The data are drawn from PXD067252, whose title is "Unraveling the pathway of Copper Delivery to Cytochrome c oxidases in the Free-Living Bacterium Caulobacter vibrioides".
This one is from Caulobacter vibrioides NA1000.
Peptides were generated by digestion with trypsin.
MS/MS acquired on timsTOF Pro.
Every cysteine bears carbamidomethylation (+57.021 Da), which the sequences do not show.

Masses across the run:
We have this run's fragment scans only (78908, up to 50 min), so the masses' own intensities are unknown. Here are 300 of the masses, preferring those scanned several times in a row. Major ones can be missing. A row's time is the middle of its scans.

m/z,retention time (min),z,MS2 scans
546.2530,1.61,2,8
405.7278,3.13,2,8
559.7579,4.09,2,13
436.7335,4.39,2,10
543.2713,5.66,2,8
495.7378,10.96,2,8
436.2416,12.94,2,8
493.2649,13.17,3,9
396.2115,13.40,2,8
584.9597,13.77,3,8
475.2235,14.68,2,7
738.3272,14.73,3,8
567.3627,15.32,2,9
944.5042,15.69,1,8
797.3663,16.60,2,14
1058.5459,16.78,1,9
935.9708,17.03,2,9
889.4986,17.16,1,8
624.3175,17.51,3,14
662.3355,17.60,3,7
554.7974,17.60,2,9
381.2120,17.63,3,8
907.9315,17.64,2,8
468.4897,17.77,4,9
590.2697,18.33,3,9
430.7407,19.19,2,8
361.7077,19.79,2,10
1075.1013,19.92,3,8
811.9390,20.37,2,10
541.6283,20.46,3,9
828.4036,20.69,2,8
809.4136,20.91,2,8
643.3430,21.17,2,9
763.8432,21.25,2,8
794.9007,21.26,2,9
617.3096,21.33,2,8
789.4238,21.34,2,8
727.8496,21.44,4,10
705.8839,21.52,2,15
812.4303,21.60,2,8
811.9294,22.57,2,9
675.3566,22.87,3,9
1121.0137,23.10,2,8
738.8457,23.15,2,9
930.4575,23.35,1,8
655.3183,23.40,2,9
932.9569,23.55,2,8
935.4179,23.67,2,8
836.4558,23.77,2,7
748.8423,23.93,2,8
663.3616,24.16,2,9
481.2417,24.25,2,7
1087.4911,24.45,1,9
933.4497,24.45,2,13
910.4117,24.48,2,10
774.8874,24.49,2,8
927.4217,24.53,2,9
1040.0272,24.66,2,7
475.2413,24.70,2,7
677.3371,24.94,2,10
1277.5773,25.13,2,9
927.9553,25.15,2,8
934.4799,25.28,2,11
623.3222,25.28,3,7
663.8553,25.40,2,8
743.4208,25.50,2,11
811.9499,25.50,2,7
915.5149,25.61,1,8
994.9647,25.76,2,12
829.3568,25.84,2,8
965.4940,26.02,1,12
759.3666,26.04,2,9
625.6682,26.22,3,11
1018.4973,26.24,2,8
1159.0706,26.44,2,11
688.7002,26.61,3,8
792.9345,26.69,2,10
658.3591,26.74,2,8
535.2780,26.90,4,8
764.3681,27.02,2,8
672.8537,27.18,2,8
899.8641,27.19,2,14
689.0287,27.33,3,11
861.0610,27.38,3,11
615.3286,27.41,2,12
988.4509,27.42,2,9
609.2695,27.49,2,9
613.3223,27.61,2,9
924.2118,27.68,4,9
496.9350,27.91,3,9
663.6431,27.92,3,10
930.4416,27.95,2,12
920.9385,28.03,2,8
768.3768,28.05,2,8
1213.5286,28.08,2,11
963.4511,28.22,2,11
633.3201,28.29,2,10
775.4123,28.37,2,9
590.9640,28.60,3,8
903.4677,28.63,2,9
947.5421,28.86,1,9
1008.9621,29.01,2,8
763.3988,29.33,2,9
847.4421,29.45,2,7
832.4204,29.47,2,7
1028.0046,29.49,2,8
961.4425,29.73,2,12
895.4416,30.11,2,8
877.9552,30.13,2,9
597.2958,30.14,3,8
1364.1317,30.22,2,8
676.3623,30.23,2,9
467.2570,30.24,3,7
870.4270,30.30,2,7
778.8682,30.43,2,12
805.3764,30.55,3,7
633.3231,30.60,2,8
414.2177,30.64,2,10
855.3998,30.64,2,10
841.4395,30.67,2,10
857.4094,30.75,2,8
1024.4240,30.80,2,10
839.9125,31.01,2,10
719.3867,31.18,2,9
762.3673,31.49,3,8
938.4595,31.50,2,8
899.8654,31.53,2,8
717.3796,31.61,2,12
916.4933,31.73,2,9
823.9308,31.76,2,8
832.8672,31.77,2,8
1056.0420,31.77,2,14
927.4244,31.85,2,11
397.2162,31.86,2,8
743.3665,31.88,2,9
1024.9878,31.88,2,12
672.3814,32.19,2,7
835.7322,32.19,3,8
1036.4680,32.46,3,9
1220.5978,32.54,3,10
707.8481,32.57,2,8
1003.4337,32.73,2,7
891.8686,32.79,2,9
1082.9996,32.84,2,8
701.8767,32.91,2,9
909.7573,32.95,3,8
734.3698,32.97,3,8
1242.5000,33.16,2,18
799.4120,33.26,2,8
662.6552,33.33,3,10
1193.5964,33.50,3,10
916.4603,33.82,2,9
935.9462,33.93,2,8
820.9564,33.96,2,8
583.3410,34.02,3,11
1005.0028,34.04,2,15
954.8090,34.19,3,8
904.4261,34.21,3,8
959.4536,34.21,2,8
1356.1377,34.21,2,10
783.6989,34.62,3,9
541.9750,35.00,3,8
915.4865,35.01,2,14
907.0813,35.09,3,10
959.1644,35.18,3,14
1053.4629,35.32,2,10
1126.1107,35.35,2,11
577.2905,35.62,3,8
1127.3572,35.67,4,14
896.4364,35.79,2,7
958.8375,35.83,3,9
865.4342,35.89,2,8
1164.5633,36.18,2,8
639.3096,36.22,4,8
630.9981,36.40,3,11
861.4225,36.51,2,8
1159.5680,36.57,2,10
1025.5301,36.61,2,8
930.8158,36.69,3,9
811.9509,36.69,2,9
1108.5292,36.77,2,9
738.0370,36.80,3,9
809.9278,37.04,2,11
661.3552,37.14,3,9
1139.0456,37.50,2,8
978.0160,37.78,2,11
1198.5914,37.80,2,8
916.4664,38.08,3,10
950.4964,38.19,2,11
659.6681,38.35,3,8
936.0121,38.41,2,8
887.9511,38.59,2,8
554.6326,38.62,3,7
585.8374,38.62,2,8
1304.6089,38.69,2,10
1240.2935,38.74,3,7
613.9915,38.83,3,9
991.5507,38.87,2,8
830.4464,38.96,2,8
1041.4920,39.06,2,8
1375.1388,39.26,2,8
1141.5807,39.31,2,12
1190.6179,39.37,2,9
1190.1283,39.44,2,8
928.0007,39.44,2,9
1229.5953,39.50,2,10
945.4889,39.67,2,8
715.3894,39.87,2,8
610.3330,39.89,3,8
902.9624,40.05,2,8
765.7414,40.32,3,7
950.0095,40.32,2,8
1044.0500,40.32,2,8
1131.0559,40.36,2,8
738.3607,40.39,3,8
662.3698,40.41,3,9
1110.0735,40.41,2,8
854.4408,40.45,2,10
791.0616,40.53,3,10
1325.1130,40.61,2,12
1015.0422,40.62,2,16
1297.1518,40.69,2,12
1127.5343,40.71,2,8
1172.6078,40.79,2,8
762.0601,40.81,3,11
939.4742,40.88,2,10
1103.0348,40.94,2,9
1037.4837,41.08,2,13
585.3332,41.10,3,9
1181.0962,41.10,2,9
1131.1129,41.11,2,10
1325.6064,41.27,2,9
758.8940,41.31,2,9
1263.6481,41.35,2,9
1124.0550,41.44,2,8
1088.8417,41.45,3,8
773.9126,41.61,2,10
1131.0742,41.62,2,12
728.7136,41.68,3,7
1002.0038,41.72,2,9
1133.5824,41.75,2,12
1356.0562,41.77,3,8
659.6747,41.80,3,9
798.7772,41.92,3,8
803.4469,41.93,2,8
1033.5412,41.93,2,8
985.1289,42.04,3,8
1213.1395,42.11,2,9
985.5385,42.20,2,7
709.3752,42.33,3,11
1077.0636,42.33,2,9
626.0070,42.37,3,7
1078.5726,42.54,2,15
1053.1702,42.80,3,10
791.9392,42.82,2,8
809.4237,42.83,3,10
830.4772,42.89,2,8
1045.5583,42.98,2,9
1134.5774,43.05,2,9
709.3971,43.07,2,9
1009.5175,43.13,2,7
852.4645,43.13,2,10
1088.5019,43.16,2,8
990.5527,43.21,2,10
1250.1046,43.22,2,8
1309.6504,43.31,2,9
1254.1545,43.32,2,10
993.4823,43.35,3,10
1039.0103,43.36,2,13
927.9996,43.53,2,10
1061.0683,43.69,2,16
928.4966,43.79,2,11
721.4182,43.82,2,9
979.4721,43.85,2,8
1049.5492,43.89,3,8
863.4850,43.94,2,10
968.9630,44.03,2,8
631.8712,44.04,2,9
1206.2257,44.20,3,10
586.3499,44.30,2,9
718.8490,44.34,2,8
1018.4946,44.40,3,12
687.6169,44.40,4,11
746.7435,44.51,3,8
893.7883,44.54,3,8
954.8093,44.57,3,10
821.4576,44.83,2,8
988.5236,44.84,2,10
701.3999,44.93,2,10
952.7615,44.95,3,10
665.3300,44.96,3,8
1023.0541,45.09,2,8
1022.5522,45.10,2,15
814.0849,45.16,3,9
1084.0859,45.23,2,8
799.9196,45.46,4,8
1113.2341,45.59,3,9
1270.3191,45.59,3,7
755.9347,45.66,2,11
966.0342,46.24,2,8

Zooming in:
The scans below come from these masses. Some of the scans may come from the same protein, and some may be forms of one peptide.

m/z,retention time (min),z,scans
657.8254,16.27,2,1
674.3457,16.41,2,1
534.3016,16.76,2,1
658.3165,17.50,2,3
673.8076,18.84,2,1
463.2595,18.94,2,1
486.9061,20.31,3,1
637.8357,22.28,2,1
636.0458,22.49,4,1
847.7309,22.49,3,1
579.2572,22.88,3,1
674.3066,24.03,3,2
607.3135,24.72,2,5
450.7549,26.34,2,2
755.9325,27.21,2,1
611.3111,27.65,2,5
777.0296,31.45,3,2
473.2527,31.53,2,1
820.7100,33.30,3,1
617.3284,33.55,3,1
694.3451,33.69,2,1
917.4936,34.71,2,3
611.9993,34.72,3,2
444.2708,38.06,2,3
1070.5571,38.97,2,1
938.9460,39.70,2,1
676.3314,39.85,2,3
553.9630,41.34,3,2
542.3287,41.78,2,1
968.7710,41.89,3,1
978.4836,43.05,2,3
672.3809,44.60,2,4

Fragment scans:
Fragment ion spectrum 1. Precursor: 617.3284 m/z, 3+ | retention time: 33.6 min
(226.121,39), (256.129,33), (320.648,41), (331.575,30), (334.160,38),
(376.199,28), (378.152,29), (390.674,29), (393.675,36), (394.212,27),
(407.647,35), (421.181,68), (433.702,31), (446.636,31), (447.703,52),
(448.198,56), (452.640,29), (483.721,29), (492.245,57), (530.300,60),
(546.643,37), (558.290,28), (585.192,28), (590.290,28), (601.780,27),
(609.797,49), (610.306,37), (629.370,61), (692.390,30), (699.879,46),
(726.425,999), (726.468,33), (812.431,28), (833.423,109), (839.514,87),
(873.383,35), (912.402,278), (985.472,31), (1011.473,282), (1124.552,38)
Matched peaks: 726.425 -> y7+, 1011.473 -> b10+, 912.402 -> b9+, 839.514 -> y8+, 629.370 -> y6+, 530.300 -> y5+, 448.198 -> b9-NH3++, 447.703 -> b9-H2O++, 1124.552 -> b11+, 390.674 -> b8-H2O++
Rank 1: AM[Oxidation]QGHAVSNVIPVIGANR, 90%

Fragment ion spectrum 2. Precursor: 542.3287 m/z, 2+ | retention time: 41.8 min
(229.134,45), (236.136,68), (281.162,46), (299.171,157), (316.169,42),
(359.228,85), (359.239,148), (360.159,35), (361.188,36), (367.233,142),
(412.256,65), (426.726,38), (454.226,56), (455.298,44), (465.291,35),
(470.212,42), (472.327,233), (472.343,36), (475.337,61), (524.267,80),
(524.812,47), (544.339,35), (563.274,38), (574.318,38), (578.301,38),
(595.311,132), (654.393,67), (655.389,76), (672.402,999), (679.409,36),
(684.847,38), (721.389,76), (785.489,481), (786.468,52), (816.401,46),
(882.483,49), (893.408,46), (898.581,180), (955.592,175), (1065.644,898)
Matched peaks: 672.402 -> y6+, 785.489 -> y7+, 472.327 -> y4+, 898.581 -> y8+, 955.592 -> y9+, 299.171 -> b3+, 359.239 -> y3+, 595.311 -> b6-NH3+, 524.267 -> b5-NH3+, 655.389 -> y6-NH3+, 654.393 -> y6-H2O+, 412.256 -> b4+, 281.162 -> b3-H2O+, 455.298 -> y4-NH3+
Rank 1: QGLIEALIAR, 99%

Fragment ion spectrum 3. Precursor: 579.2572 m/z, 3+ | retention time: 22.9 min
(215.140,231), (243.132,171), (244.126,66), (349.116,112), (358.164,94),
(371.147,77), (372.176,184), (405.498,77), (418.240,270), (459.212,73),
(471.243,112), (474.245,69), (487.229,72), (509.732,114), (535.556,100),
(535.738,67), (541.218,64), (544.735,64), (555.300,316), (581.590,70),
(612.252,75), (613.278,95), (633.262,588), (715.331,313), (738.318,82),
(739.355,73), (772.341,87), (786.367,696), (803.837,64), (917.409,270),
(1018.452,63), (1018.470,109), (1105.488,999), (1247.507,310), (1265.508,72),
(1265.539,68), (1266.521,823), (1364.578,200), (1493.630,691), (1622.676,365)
Matched peaks: 1105.488 -> y10+, 786.367 -> y7+, 1493.630 -> y13+, 633.262 -> y11++, 1622.676 -> y14+, 555.300 -> y5+, 715.331 -> y6+, 1247.507 -> y11-H2O+, 418.240 -> y4+, 917.409 -> y8+, 215.140 -> a2+, 1364.578 -> y12+, 372.176 -> b3+, 243.132 -> b2+, 509.732 -> y9++, 349.116 -> CST internal, 471.243 -> b4+, 358.164 -> y6++, 738.318 -> y13-H2O++, 459.212 -> y8++, 1265.508 -> y11+, 544.735 -> y10-NH3++, 1018.452 -> y9+
Rank 1: LEEVCSTMACHGSVR, 99%

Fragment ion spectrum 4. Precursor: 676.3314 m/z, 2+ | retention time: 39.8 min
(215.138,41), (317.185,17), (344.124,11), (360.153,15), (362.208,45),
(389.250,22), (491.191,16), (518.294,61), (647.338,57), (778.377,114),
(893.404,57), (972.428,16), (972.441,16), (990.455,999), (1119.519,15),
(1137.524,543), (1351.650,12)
Matched peaks: 990.455 -> y8+, 1137.524 -> y9+, 778.377 -> y6+, 518.294 -> y4+, 893.404 -> y7+, 647.338 -> y5+, 362.208 -> b3+, 215.138 -> b2+, 389.250 -> y3+, 972.441 -> y8-H2O+, 1119.519 -> y9-H2O+, 360.153 -> FPD internal, 1351.650 -> prec+
Rank 1: TLFPDMEETLR, 99%

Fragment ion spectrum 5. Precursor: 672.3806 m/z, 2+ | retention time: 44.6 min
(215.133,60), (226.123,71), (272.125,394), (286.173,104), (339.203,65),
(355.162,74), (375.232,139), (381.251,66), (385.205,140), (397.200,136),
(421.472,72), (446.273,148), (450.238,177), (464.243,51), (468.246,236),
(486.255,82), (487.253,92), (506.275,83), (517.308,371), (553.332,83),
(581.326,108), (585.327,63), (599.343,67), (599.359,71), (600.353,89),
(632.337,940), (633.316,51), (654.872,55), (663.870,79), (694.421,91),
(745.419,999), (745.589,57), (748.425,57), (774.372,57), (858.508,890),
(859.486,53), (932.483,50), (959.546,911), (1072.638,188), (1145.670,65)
Matched peaks: 745.419 -> y7+, 632.337 -> y6+, 959.546 -> y9+, 858.508 -> y8+, 272.125 -> b3+, 517.308 -> y5+, 468.246 -> b5-H2O+, 1072.638 -> y10+, 446.273 -> y4+, 385.205 -> b4+, 375.232 -> y3+, 581.326 -> b6-H2O+, 694.421 -> b7-H2O+, 486.255 -> b5+, 663.870 -> prec-NH3++, 599.343 -> b6+
Rank 1: EAALTLIDAALSR, 99%

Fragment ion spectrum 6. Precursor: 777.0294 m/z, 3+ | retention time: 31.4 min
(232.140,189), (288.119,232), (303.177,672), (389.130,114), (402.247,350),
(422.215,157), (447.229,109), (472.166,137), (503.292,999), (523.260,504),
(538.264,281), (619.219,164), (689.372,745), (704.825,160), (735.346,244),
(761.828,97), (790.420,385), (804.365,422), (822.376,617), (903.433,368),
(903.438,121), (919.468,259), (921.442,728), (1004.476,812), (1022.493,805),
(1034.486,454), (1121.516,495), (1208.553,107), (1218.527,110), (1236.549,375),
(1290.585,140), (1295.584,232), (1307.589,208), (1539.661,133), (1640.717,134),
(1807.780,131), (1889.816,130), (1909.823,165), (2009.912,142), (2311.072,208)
Matched peaks: 503.292 -> y5+, 1004.476 -> b10-H2O+, 1022.493 -> b10+, 689.372 -> y6+, 921.442 -> b9+, 303.177 -> y3+, 822.376 -> b8+, 523.260 -> b5+, 1121.516 -> y10+, 1034.486 -> y9+, 804.365 -> b8-H2O+, 790.420 -> y7+, 1236.549 -> y11+, 903.433 -> b9-H2O+, 402.247 -> y4+, 538.264 -> b11-H2O++, 919.468 -> y8+, 735.346 -> b7+, 288.119 -> TAD internal, 1295.584 -> b13+, 1307.589 -> y12+, 232.140 -> y2+, 1909.823 -> b18-H2O+, 704.825 -> y13++, 422.215 -> b4+, 1640.717 -> b16+, 1539.661 -> b15+, 389.130 -> ADSD internal, 1218.527 -> y11-H2O+, 1208.553 -> b12+, 761.828 -> b15-NH3++
Rank 1: NAHVTPDSVTADSDETWTVAGR, 99%

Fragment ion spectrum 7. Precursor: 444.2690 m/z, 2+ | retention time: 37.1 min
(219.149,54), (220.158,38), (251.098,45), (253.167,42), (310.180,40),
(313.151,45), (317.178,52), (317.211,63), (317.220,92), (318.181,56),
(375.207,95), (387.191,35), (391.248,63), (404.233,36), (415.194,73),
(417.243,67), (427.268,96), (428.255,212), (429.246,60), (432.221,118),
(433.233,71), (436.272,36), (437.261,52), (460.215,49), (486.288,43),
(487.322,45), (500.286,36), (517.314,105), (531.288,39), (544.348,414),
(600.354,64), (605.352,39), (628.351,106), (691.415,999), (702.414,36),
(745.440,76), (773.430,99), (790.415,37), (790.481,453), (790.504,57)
Matched peaks: 544.348 -> y4+, 628.351 -> b5+, 500.286 -> b4+
Rank 1: TLERQIK, 90%

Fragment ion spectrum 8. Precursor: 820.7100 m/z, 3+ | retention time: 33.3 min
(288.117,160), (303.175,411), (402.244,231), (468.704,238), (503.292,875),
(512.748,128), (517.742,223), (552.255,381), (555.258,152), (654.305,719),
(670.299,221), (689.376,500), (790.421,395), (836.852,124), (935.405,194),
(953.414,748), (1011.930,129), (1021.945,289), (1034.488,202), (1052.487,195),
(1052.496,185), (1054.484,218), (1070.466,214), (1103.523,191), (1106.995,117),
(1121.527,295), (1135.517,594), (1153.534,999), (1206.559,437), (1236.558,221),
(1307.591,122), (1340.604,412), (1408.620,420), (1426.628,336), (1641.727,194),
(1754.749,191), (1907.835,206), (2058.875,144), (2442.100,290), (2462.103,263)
Relative to scan 6, this peptide measures about 131.04 Da heavier. Shared peaks include scan 6's y4+, y5+, y6+, y7+, y9+, y10+, y11+ and y12+. Moved by the same mass: that scan's b5+ to 654.305 (b6+ here), b8+ to 953.414 (b9+ here), b9+ to 1052.487 (b10+ here), b10+ to 1153.534 (b11+ here), b13+ to 1426.628 (b14+ here).
Matched peaks: 1153.534 -> b11+, 503.292 -> y5+, 953.414 -> b9+, 654.305 -> b6+, 1135.517 -> b11-H2O+, 689.376 -> y6+, 1206.559 -> b12-H2O+, 1408.620 -> y13+, 303.175 -> y3+, 790.421 -> y7+, 552.255 -> y10-H2O++, 1426.628 -> b14+, 1121.527 -> y10+, 468.704 -> b9-NH3++, 402.244 -> y4+, 517.742 -> y9++, 1236.558 -> y11+, 670.299 -> b13++, 1070.466 -> b20-H2O++, 1907.835 -> y18+, 1034.488 -> y9+, 1052.487 -> b10+, 935.405 -> b9-H2O+, 1103.523 -> y10-H2O+, 1754.749 -> b17-NH3+, 288.117 -> TAD internal, 2058.875 -> b19+, 1307.591 -> y12+
Rank 1: MNAHVTPDSVTADSDETWTVAGR, 99%

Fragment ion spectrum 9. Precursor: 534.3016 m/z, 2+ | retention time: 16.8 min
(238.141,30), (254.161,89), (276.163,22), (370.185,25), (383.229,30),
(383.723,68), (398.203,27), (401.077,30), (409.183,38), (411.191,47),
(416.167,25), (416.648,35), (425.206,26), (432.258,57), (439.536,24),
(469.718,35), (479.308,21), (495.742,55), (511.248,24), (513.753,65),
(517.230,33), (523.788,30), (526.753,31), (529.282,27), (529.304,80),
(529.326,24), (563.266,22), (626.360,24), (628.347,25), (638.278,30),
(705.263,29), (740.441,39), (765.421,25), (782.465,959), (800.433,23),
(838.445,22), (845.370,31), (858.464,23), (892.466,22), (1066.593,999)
Matched peaks: 782.465 -> y7+, 529.304 -> y5+, 432.258 -> y4+, 383.229 -> y7-NH3++, 276.163 -> y2+
Rank 1: IGDPRPGVTR, 90%

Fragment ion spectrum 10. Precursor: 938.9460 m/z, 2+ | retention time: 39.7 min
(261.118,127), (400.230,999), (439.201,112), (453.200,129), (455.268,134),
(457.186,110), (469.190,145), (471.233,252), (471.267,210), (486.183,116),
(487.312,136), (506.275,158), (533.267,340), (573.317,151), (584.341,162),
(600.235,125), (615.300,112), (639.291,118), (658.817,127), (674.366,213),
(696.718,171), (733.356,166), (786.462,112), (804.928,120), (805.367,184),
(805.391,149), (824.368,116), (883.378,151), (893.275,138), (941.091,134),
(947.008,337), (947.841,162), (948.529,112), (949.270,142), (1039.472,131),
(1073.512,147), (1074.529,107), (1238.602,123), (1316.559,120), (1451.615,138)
Matched peaks: 400.230 -> y3+, 471.267 -> y4+, 1073.512 -> y10+, 658.817 -> y12++, 786.462 -> y7+
Rank 1: GGLGFEGWGDDITTAPQR, 90%

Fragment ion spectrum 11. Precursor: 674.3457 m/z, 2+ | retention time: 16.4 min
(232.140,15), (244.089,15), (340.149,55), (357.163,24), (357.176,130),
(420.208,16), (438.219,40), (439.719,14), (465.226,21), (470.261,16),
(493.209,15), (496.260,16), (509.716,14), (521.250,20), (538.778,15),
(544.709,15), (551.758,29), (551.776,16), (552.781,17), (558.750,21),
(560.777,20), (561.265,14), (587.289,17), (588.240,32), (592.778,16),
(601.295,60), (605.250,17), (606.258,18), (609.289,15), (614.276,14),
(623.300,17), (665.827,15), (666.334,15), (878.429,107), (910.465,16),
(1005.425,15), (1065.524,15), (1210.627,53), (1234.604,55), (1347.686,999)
Matched peaks: no ion series assigned
Rank 1: no confident match

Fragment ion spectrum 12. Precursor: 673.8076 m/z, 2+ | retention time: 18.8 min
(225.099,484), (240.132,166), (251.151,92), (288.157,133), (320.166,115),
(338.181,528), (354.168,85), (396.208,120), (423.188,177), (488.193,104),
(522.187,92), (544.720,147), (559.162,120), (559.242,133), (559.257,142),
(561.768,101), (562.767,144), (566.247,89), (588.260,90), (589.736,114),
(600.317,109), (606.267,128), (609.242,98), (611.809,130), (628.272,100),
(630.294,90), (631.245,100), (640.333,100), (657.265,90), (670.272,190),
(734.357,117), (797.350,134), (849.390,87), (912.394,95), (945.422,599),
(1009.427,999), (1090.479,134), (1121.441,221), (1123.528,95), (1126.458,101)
Matched peaks: 1009.427 -> y9+, 338.181 -> b3+, 225.099 -> b2+, 423.188 -> y3+, 797.350 -> y7+, 320.166 -> b3-H2O+, 561.768 -> y10++, 912.394 -> y8+, 630.294 -> y11++
Rank 1: SHIPDGPGYM[Oxidation]EK, 99%

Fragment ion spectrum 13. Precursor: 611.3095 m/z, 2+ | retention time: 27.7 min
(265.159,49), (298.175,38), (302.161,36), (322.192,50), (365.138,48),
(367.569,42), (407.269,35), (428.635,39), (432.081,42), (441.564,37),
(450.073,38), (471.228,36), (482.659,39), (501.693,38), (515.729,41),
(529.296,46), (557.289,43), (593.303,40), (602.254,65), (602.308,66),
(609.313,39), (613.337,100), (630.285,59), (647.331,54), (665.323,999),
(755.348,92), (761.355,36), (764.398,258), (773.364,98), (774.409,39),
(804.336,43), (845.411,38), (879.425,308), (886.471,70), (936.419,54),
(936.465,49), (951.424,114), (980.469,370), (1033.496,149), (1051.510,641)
Matched peaks: 665.323 -> y5+, 1051.510 -> y9+, 980.469 -> y8+, 879.425 -> y7+, 764.398 -> y6+, 1033.496 -> y9-H2O+, 602.308 -> prec-H2O++, 529.296 -> a6+, 557.289 -> b6+, 298.175 -> VPT internal
Rank 1: GIATDVPTYER, 99%

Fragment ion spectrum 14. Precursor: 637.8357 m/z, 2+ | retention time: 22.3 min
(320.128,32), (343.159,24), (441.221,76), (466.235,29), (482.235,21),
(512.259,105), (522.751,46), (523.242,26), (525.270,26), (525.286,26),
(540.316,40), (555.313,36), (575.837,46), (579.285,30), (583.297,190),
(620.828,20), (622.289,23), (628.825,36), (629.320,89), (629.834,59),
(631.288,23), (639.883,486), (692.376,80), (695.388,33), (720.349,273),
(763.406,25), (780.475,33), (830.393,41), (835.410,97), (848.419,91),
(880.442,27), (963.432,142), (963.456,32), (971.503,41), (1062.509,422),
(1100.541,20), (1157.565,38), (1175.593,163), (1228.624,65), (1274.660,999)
Matched peaks: 1274.660 -> prec+, 1062.509 -> y9+, 720.349 -> y6+, 583.297 -> y5+, 1175.593 -> y10+, 963.432 -> y8+, 512.259 -> y4+, 848.419 -> y7+, 629.320 -> prec-NH3++, 692.376 -> b6+, 441.221 -> y3+, 522.751 -> y9-H2O++, 971.503 -> b9+, 830.393 -> y7-H2O+, 1157.565 -> y10-H2O+, 555.313 -> b5+, 628.825 -> prec-H2O++, 579.285 -> y10-H2O++, 523.242 -> y9-NH3++, 763.406 -> b7+, 343.159 -> VDQ internal, 1100.541 -> b10+
Rank 1: VIVDQHAAHER, 99%

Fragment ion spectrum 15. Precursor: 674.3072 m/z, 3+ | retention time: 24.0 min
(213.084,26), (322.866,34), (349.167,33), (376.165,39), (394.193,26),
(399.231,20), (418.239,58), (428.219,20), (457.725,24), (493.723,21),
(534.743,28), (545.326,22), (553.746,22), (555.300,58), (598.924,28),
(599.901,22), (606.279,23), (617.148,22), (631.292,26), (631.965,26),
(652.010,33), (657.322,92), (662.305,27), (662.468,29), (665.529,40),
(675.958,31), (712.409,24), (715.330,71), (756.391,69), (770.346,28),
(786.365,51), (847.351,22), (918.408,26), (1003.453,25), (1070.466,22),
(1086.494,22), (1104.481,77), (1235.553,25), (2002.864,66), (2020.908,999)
Relative to scan 3, this peptide measures about 285.15 Da heavier. The peaks in common include that scan's y4+, y5+, y6+ and y7+. Shifted by that mass: that scan's b3+ to 657.322 (b5+ here), b4+ to 756.391 (b6+ here).
Matched peaks: 2020.908 -> prec+, 657.322 -> b5+, 1104.481 -> b9+, 715.330 -> y6+, 756.391 -> b6+, 418.239 -> y4+, 555.300 -> y5+, 786.365 -> y7+, 349.167 -> y6-H2O++, 631.292 -> y16+++, 1003.453 -> b8+, 1235.553 -> b10+, 1086.494 -> b9-H2O+, 493.723 -> b8-NH3++, 399.231 -> b3+
Rank 1: ERLEEVCSTMACHGSVR, 99%

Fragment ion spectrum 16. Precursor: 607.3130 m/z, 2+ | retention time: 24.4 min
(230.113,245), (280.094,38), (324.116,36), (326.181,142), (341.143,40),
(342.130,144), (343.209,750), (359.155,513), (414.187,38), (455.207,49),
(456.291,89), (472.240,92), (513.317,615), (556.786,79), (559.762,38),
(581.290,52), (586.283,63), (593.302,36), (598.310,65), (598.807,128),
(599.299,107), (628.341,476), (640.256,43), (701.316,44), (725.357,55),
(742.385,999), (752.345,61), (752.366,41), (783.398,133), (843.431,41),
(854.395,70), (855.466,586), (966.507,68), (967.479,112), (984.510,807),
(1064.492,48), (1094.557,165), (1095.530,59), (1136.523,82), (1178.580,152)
Matched peaks: 742.385 -> y7+, 984.510 -> y9+, 343.209 -> y3+, 513.317 -> y5+, 855.466 -> y8+, 359.155 -> b3+, 628.341 -> y6+, 230.113 -> b2+, 1094.557 -> y10-H2O+, 342.130 -> b3-NH3+, 326.181 -> y3-NH3+, 598.807 -> prec-NH3++, 967.479 -> y9-NH3+, 472.240 -> b4+, 456.291 -> y4+, 556.786 -> y10++, 854.395 -> b8-NH3+, 966.507 -> y9-H2O+, 598.310 -> prec-H2O++, 586.283 -> b5+, 1095.530 -> y10-NH3+, 725.357 -> y7-NH3+, 455.207 -> b4-NH3+, 701.316 -> b6+, 341.143 -> b3-H2O+
Rank 1: TQELNDGLPAR, 99%

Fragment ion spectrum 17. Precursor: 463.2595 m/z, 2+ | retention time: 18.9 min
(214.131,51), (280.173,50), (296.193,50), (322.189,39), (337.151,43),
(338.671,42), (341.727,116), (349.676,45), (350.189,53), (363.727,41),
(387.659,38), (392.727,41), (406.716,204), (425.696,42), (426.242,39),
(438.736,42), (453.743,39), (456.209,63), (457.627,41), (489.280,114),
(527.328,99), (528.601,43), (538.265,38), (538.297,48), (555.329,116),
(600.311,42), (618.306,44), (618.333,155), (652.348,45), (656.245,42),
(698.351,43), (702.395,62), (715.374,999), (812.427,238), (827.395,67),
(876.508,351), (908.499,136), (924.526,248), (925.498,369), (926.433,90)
Matched peaks: 715.374 -> y6+, 812.427 -> y7+, 406.716 -> y7++, 618.333 -> y5+, 489.280 -> y4+, 538.297 -> b5+, 349.676 -> y6-NH3++, 698.351 -> y6-NH3+, 600.311 -> y5-H2O+
Rank 1: LPPETVNR, 99%

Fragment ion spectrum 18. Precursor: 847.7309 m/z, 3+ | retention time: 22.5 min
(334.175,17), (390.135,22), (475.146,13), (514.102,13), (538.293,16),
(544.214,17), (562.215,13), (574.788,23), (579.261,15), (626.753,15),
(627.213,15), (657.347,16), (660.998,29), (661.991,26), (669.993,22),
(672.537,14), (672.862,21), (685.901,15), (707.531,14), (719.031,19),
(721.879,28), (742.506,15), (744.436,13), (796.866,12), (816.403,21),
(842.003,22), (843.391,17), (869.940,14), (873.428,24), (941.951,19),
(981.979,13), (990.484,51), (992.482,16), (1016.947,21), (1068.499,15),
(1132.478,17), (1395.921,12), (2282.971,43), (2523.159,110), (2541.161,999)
Matched peaks: 2541.161 -> prec+, 990.484 -> y17++, 873.428 -> y15++, 390.135 -> b3+, 941.951 -> y16++, 544.214 -> b5-H2O+, 1132.478 -> b20-H2O++, 657.347 -> y11++, 981.979 -> y17-NH3++, 562.215 -> b5+
Rank 1: EMEATPHSGQCNHGRPTYVELK, 60%

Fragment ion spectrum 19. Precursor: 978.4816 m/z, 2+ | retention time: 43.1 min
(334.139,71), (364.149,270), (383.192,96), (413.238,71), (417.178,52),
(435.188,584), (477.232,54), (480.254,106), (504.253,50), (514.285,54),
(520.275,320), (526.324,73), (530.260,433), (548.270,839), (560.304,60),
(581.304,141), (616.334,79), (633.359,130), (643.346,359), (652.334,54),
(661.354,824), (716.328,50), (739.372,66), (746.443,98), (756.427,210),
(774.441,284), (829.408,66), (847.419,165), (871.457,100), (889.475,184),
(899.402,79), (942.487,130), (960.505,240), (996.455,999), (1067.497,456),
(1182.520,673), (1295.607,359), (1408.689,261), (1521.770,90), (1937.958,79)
Matched peaks: 996.455 -> y9+, 548.270 -> b5+, 661.354 -> b6+, 1182.520 -> y11+, 435.188 -> b4+, 1067.497 -> y10+, 530.260 -> b5-H2O+, 1295.607 -> y12+, 643.346 -> b6-H2O+, 520.275 -> a5+, 774.441 -> b7+, 364.149 -> b3+, 1408.689 -> y13+, 960.505 -> b9+, 756.427 -> b7-H2O+, 889.475 -> b8+, 581.304 -> y5+, 633.359 -> a6+, 942.487 -> b9-H2O+, 480.254 -> y4+, 871.457 -> b8-H2O+, 746.443 -> a7+, 1521.770 -> y14+, 899.402 -> y8+, 334.139 -> FDA internal, 413.238 -> DAIL internal, 739.372 -> y7+, 652.334 -> y6+, 417.178 -> b4-H2O+
Rank 1: TFDAILLDAPCSATGTFR, 99%

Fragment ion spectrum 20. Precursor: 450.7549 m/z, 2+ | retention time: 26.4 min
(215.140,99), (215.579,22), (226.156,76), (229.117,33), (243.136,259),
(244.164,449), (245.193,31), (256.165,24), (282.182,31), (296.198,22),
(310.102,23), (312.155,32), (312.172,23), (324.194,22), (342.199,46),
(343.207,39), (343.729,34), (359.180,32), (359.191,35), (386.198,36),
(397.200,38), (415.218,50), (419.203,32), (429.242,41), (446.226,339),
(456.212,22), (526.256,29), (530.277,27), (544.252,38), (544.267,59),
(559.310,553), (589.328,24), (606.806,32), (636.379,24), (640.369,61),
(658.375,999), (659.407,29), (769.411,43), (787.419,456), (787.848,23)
Matched peaks: 658.375 -> y6+, 559.310 -> y5+, 787.419 -> y7+, 244.164 -> y2+, 446.226 -> y4+, 243.136 -> b2+, 215.140 -> a2+, 226.156 -> y2-H2O+, 640.369 -> y6-H2O+, 415.218 -> VLSD internal, 342.199 -> b3+, 769.411 -> y7-H2O+, 359.191 -> y3+, 229.117 -> EV internal, 324.194 -> b3-H2O+
Rank 1: LEVLSDPK, 99%

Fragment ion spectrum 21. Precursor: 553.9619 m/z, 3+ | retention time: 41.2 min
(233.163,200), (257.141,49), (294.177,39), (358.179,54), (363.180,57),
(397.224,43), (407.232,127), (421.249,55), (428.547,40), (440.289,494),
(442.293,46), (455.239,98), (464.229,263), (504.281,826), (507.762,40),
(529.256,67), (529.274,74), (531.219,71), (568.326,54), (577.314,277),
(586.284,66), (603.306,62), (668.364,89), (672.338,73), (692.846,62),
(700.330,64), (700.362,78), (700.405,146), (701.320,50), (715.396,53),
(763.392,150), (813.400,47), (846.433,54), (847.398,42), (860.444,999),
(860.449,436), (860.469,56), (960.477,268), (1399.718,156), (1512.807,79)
Matched peaks: 504.281 -> y4+, 440.289 -> y4-CH4SO+, 960.477 -> b8+, 233.163 -> a2+, 1399.718 -> y12+, 700.405 -> y6+, 407.232 -> y3+, 455.239 -> GLHF internal, 668.364 -> y12-CH4SO++, 1512.807 -> y13+, 700.362 -> y12++, 529.274 -> b9++, 529.256 -> LHFM internal, 358.179 -> PLM[Oxidation] internal, 568.326 -> b5+, 846.433 -> b7+, 715.396 -> b6+
Rank 1: FIGLHFMNPVPLM[Oxidation]K, 99%
Looks chimeric with: FVPWITGMR (2+, m/z 553.79): 363.180 -> y3+, 464.229 -> y4+, 577.314 -> y5+, 763.392 -> y6+, 860.444 -> y7+

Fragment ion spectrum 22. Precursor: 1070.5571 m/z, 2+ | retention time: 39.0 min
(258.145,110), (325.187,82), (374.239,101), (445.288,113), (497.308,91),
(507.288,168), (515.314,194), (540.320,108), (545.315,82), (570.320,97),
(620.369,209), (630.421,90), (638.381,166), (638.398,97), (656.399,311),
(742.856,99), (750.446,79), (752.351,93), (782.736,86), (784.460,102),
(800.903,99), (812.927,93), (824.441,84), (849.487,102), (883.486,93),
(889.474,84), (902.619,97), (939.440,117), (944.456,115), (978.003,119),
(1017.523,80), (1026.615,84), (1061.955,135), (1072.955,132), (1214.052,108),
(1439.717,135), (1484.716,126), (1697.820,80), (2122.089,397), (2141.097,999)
Matched peaks: 656.399 -> b7+, 638.381 -> b7-H2O+, 1484.716 -> y13+, 784.460 -> b8+, 374.239 -> y3+, 742.856 -> y13++
Rank 1: TLSVAAIQTSYGM[Oxidation]DLQANIK, 60%

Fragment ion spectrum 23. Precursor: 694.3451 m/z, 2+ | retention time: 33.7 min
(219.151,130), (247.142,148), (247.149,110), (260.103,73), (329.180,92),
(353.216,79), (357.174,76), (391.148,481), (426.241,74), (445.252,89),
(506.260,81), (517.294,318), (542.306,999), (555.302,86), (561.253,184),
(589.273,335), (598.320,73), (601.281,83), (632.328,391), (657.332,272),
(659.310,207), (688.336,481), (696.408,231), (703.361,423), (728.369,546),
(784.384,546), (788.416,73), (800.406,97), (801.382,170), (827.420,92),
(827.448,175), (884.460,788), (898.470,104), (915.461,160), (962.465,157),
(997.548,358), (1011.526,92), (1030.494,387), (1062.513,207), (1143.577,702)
Matched peaks: 542.306 -> y6+, 884.460 -> y10+, 728.369 -> y8+, 391.148 -> b3+, 997.548 -> y11+, 657.332 -> y7+, 561.253 -> b5+, 445.252 -> y5+
Rank 1: MMQLGVADPAGAAR, 99%

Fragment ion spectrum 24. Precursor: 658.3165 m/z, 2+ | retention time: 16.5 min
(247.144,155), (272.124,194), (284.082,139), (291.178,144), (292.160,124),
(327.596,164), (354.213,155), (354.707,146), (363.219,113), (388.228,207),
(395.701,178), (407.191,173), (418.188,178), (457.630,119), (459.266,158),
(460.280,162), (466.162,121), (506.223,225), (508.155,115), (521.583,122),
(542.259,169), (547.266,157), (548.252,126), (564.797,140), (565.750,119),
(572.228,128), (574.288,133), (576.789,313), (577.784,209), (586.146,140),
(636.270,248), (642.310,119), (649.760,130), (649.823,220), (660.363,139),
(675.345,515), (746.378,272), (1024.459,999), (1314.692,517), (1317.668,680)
Matched peaks: 1024.459 -> y10+, 675.345 -> y7+, 576.789 -> y11++, 746.378 -> y8+, 388.228 -> y4+, 407.191 -> b3+, 459.266 -> y5+, 574.288 -> y6+, 292.160 -> b2+
Rank 1: YKDYATN[Deamidated]AAAAR, 99%

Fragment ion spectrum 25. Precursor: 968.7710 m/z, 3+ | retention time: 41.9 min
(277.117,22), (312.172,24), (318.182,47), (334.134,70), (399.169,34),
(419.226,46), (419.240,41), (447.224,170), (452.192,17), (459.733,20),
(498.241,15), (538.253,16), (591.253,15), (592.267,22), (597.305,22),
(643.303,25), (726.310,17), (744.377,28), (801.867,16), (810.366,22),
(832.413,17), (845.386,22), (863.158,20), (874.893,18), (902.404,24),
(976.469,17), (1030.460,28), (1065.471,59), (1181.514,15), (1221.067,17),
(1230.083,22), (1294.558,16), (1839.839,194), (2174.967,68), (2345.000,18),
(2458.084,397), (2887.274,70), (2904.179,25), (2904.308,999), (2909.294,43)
Matched peaks: 2904.308 -> prec+, 2458.084 -> y22+, 1839.839 -> y17+, 447.224 -> b4+, 2174.967 -> y20+, 1065.471 -> b9+, 318.182 -> b3+, 419.226 -> a4+, 399.169 -> PWD internal, 744.377 -> y6+, 1030.460 -> y19++, 643.303 -> y11++, 312.172 -> y2+, 902.404 -> b8+, 597.305 -> y5+, 277.117 -> FE internal, 845.386 -> b7+, 459.733 -> y8++, 498.241 -> y4+
Rank 1: IGFEPWDGYPNGGQTFYGSSFVADHR, 90%

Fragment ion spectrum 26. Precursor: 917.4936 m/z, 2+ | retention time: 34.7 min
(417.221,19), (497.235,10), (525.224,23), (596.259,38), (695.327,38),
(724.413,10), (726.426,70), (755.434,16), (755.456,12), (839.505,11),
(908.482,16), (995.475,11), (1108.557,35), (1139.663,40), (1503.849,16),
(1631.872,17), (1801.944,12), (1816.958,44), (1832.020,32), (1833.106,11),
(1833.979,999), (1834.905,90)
Against scan 1, the neutral mass is about 15.99 Da lighter. Recurring here: that scan's y7+ and y8+. Shifted by that mass: scan 1's b10+ to 995.475, b11+ to 1108.557.
Matched peaks: 1833.979 -> prec+, 726.426 -> y7+, 1139.663 -> y11+, 596.259 -> b6+, 695.327 -> b7+, 1108.557 -> b11+, 525.224 -> b5+, 417.221 -> y4+, 1631.872 -> y16+, 908.482 -> prec-H2O++, 1503.849 -> y15+, 839.505 -> y8+, 995.475 -> b10+
Rank 1: AMQGHAVSNVIPVIGANR, 90%

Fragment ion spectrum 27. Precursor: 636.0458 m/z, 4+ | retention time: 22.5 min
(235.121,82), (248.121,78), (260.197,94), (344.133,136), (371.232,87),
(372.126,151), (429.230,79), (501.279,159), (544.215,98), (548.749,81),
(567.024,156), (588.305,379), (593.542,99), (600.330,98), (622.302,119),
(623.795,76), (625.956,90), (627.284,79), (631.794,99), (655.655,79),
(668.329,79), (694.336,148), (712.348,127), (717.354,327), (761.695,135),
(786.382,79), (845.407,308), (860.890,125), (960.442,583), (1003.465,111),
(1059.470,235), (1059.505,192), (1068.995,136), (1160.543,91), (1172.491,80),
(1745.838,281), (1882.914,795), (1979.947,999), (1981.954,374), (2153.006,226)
Matched peaks: 1979.947 -> y17+, 1745.838 -> y15+, 372.126 -> b3-H2O+, 694.336 -> y18+++, 631.794 -> prec-NH3++++, 600.330 -> y10++, 260.197 -> y2+, 371.232 -> y3-H2O+
Rank 1: EMEATPHSGQCNHGRPTYVELK, 90%

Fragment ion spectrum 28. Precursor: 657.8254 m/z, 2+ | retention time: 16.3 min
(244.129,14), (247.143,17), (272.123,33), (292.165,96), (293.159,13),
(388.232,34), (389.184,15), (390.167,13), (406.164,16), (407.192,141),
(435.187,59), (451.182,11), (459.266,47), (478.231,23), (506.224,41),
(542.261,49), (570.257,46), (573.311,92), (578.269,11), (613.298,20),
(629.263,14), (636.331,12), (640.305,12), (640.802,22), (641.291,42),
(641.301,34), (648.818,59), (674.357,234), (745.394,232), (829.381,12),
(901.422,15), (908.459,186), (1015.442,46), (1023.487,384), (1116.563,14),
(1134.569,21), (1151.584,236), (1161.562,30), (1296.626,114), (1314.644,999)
Relative to scan 24, this peptide measures about 0.98 Da lighter. Shared peaks include scan 24's b2+, b3+, y4+ and y5+. Moved by the same mass: that scan's y6+ to 573.311, y7+ to 674.357, y8+ to 745.394, y10+ to 1023.487.
Matched peaks: 1314.644 -> prec+, 1023.487 -> y10+, 1151.584 -> y11+, 674.357 -> y7+, 745.394 -> y8+, 908.459 -> y9+, 407.192 -> b3+, 292.165 -> b2+, 573.311 -> y6+, 648.818 -> prec-H2O++, 542.261 -> a4+, 459.266 -> y5+, 570.257 -> b4+, 641.291 -> b5+, 388.232 -> y4+, 478.231 -> KDYA internal, 613.298 -> a5+, 389.184 -> b3-H2O+, 244.129 -> KD internal, 390.167 -> b3-NH3+, 451.182 -> DYAT internal
Rank 1: YKDYATNAAAAR, 99%

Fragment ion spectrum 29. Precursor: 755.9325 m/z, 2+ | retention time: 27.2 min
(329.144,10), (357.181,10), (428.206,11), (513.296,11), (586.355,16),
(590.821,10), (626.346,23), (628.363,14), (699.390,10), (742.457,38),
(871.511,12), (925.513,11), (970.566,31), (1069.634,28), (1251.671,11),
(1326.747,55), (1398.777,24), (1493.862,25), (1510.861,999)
Matched peaks: 1510.861 -> prec+, 1326.747 -> y13+, 742.457 -> y7+, 970.566 -> y9+, 1069.634 -> y10+, 626.346 -> b13++, 586.355 -> y6+, 628.363 -> y12++, 871.511 -> y8+, 1251.671 -> b13+, 925.513 -> b9+, 590.821 -> b12++, 699.390 -> y14++
Rank 1: IAAGEVVERPASAIK, 99%

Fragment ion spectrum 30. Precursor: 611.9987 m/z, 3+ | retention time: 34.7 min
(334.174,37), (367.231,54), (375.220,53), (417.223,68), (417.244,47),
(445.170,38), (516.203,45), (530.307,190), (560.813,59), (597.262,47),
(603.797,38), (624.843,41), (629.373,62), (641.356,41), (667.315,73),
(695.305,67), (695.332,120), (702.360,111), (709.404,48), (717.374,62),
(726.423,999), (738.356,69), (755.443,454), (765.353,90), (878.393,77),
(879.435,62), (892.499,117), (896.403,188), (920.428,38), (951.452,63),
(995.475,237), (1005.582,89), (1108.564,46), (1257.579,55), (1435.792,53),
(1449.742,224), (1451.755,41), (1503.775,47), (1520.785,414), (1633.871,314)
Same neutral mass as scan 26, in a different charge state and at about the same time. Recurring here: scan 26's b7+, b10+, b11+, y4+ and y7+.
Matched peaks: 726.423 -> y7+, 995.475 -> b10+, 530.307 -> y5+, 896.403 -> b9+, 695.332 -> b7+, 878.393 -> b9-H2O+, 417.223 -> y4+, 629.373 -> y6+, 709.404 -> y7-NH3+, 1108.564 -> b11+
Rank 1: AMQGHAVSNVIPVIGANR, 90%
Looks chimeric with: SILASNQDLHPQILER (3+, m/z 612.00): 417.244 -> y3+, 755.443 -> y6+, 892.499 -> y7+, 1005.582 -> y8+, 1449.742 -> y12+, 1520.785 -> y13+, 1633.871 -> y14+

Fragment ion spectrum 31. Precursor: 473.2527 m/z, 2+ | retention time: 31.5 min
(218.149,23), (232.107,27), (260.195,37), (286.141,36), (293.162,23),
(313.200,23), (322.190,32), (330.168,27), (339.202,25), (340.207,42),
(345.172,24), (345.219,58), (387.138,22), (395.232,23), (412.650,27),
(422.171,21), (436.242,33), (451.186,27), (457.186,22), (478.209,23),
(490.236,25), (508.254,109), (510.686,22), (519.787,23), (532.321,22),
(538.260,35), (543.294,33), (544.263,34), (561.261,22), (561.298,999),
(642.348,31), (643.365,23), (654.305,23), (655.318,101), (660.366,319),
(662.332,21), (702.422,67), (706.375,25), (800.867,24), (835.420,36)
Matched peaks: 561.298 -> y5+, 660.366 -> y6+, 345.219 -> y3+, 286.141 -> b3+, 544.263 -> y5-NH3+, 543.294 -> y5-H2O+, 642.348 -> y6-H2O+, 330.168 -> SEL internal
Rank 1: GDLVSELGR, 85%

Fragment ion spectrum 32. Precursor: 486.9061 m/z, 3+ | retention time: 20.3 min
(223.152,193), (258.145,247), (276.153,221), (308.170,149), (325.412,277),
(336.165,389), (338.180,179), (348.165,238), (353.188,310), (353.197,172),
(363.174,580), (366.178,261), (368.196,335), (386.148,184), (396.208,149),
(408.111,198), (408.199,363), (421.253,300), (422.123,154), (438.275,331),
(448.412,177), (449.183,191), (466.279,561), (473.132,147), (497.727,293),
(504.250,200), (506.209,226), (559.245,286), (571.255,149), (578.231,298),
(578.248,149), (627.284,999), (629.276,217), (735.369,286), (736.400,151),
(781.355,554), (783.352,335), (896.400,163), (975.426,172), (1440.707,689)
Matched peaks: 627.284 -> y5+, 466.279 -> b4+, 781.355 -> y7+, 336.165 -> b3-NH3+, 408.199 -> b8-NH3++, 368.196 -> b7++, 578.231 -> PGYME internal, 735.369 -> b7+, 258.145 -> y2-H2O+, 276.153 -> y2+, 353.197 -> b3+, 975.426 -> y9-H2O+, 896.400 -> y8+
Rank 1: KSHIPDGPGYMEK, 99%

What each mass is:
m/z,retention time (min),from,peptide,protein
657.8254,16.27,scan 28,YKDYATNAAAAR,thiG
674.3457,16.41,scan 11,unknown,-
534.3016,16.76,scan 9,IGDPRPGVTR,Acetyl-coenzyme A synthetase (A0A0H3C820)
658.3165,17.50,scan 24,YKDYATN[Deamidated]AAAAR,thiG
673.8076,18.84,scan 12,SHIPDGPGYM[Oxidation]EK,N-carbamoylputrescine amidase (A0A0H3C689)
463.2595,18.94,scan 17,LPPETVNR,mutL
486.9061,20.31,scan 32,KSHIPDGPGYMEK,N-carbamoylputrescine amidase (A0A0H3C689)
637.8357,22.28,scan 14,VIVDQHAAHER,mutL
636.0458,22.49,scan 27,EMEATPHSGQCNHGRPTYVELK,mutL
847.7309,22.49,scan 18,EMEATPHSGQCNHGRPTYVELK (uncertain),"mutL, if the peptide is right"
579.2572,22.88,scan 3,LEEVCSTMACHGSVR,mutL
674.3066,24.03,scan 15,ERLEEVCSTMACHGSVR,mutL
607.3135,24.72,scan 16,TQELNDGLPAR,rsmB
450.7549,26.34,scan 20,LEVLSDPK,thiG
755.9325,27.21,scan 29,IAAGEVVERPASAIK,mutL
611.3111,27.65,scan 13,GIATDVPTYER,3-hydroxybutyryl-CoA dehydrogenase (A0A0H3C7Q1)
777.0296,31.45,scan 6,NAHVTPDSVTADSDETWTVAGR,thiG
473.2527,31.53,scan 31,GDLVSELGR,N-carbamoylputrescine amidase (A0A0H3C689)
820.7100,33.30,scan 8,MNAHVTPDSVTADSDETWTVAGR,thiG
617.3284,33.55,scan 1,AM[Oxidation]QGHAVSNVIPVIGANR,N-carbamoylputrescine amidase (A0A0H3C689)
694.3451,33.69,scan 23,MMQLGVADPAGAAR,Major facilitator superfamily transporter (A0A0H3CDB1)
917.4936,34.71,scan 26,AMQGHAVSNVIPVIGANR,N-carbamoylputrescine amidase (A0A0H3C689)
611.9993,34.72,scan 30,AMQGHAVSNVIPVIGANR,N-carbamoylputrescine amidase (A0A0H3C689)
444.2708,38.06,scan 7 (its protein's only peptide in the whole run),TLERQIK,histidine kinase (A0A290MIM5) (rests on one peptide)
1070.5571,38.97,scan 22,TLSVAAIQTSYGM[Oxidation]DLQANIK (uncertain),"N-carbamoylputrescine amidase (A0A0H3C689), if the peptide is right"
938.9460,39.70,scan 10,GGLGFEGWGDDITTAPQR,Acetyl-coenzyme A synthetase (A0A0H3C820)
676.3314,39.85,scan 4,TLFPDMEETLR,thiG
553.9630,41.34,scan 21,FIGLHFMNPVPLM[Oxidation]K,3-hydroxybutyryl-CoA dehydrogenase (A0A0H3C7Q1)
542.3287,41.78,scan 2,QGLIEALIAR,TetR-family transcriptional regulator (A0A0H3C9G1)
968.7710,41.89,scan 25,IGFEPWDGYPNGGQTFYGSSFVADHR,N-carbamoylputrescine amidase (A0A0H3C689)
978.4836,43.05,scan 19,TFDAILLDAPCSATGTFR,rsmB
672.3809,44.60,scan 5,EAALTLIDAALSR,rsmB

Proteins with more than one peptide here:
- Scans 1, 12, 25, 26, 30, 31 and 32: 5 peptides of N-carbamoylputrescine amidase (CCNA_00212, A0A0H3C689). These scans cover residues 117-129 and 198-250 of its 292 residues. Scan 22 may belong here too.
- Scans 3, 14, 15, 17, 27 and 29: 6 peptides of DNA mismatch repair protein MutL (mutL, B8H173). These scans cover residues 6-28, 469-479, 573-589 and 605-626 of its 637 residues. Scan 18 may belong here too.
- Scans 4, 6, 8, 20, 24 and 28: 5 peptides of Thiazole synthase (thiG, B8GWN0). These scans cover residues 1-23, 36-47 and 113-131 of its 269 residues.
- Scans 5, 16 and 19: 3 peptides of 16S rRNA m5C methyltransferase RsmB (rsmB, A0A0H3C582). These scans cover residues 2-25 and 300-317 of its 429 residues.
- Scans 9 and 10: 2 peptides of Acetyl-coenzyme A synthetase (CCNA_02045, A0A0H3C820). These scans cover residues 143-170 of its 516 residues.
- Scans 13 and 21: 2 peptides of 3-hydroxybutyryl-CoA dehydrogenase (CCNA_00752, A0A0H3C7Q1). These scans cover residues 137-150 and 157-167 of its 292 residues.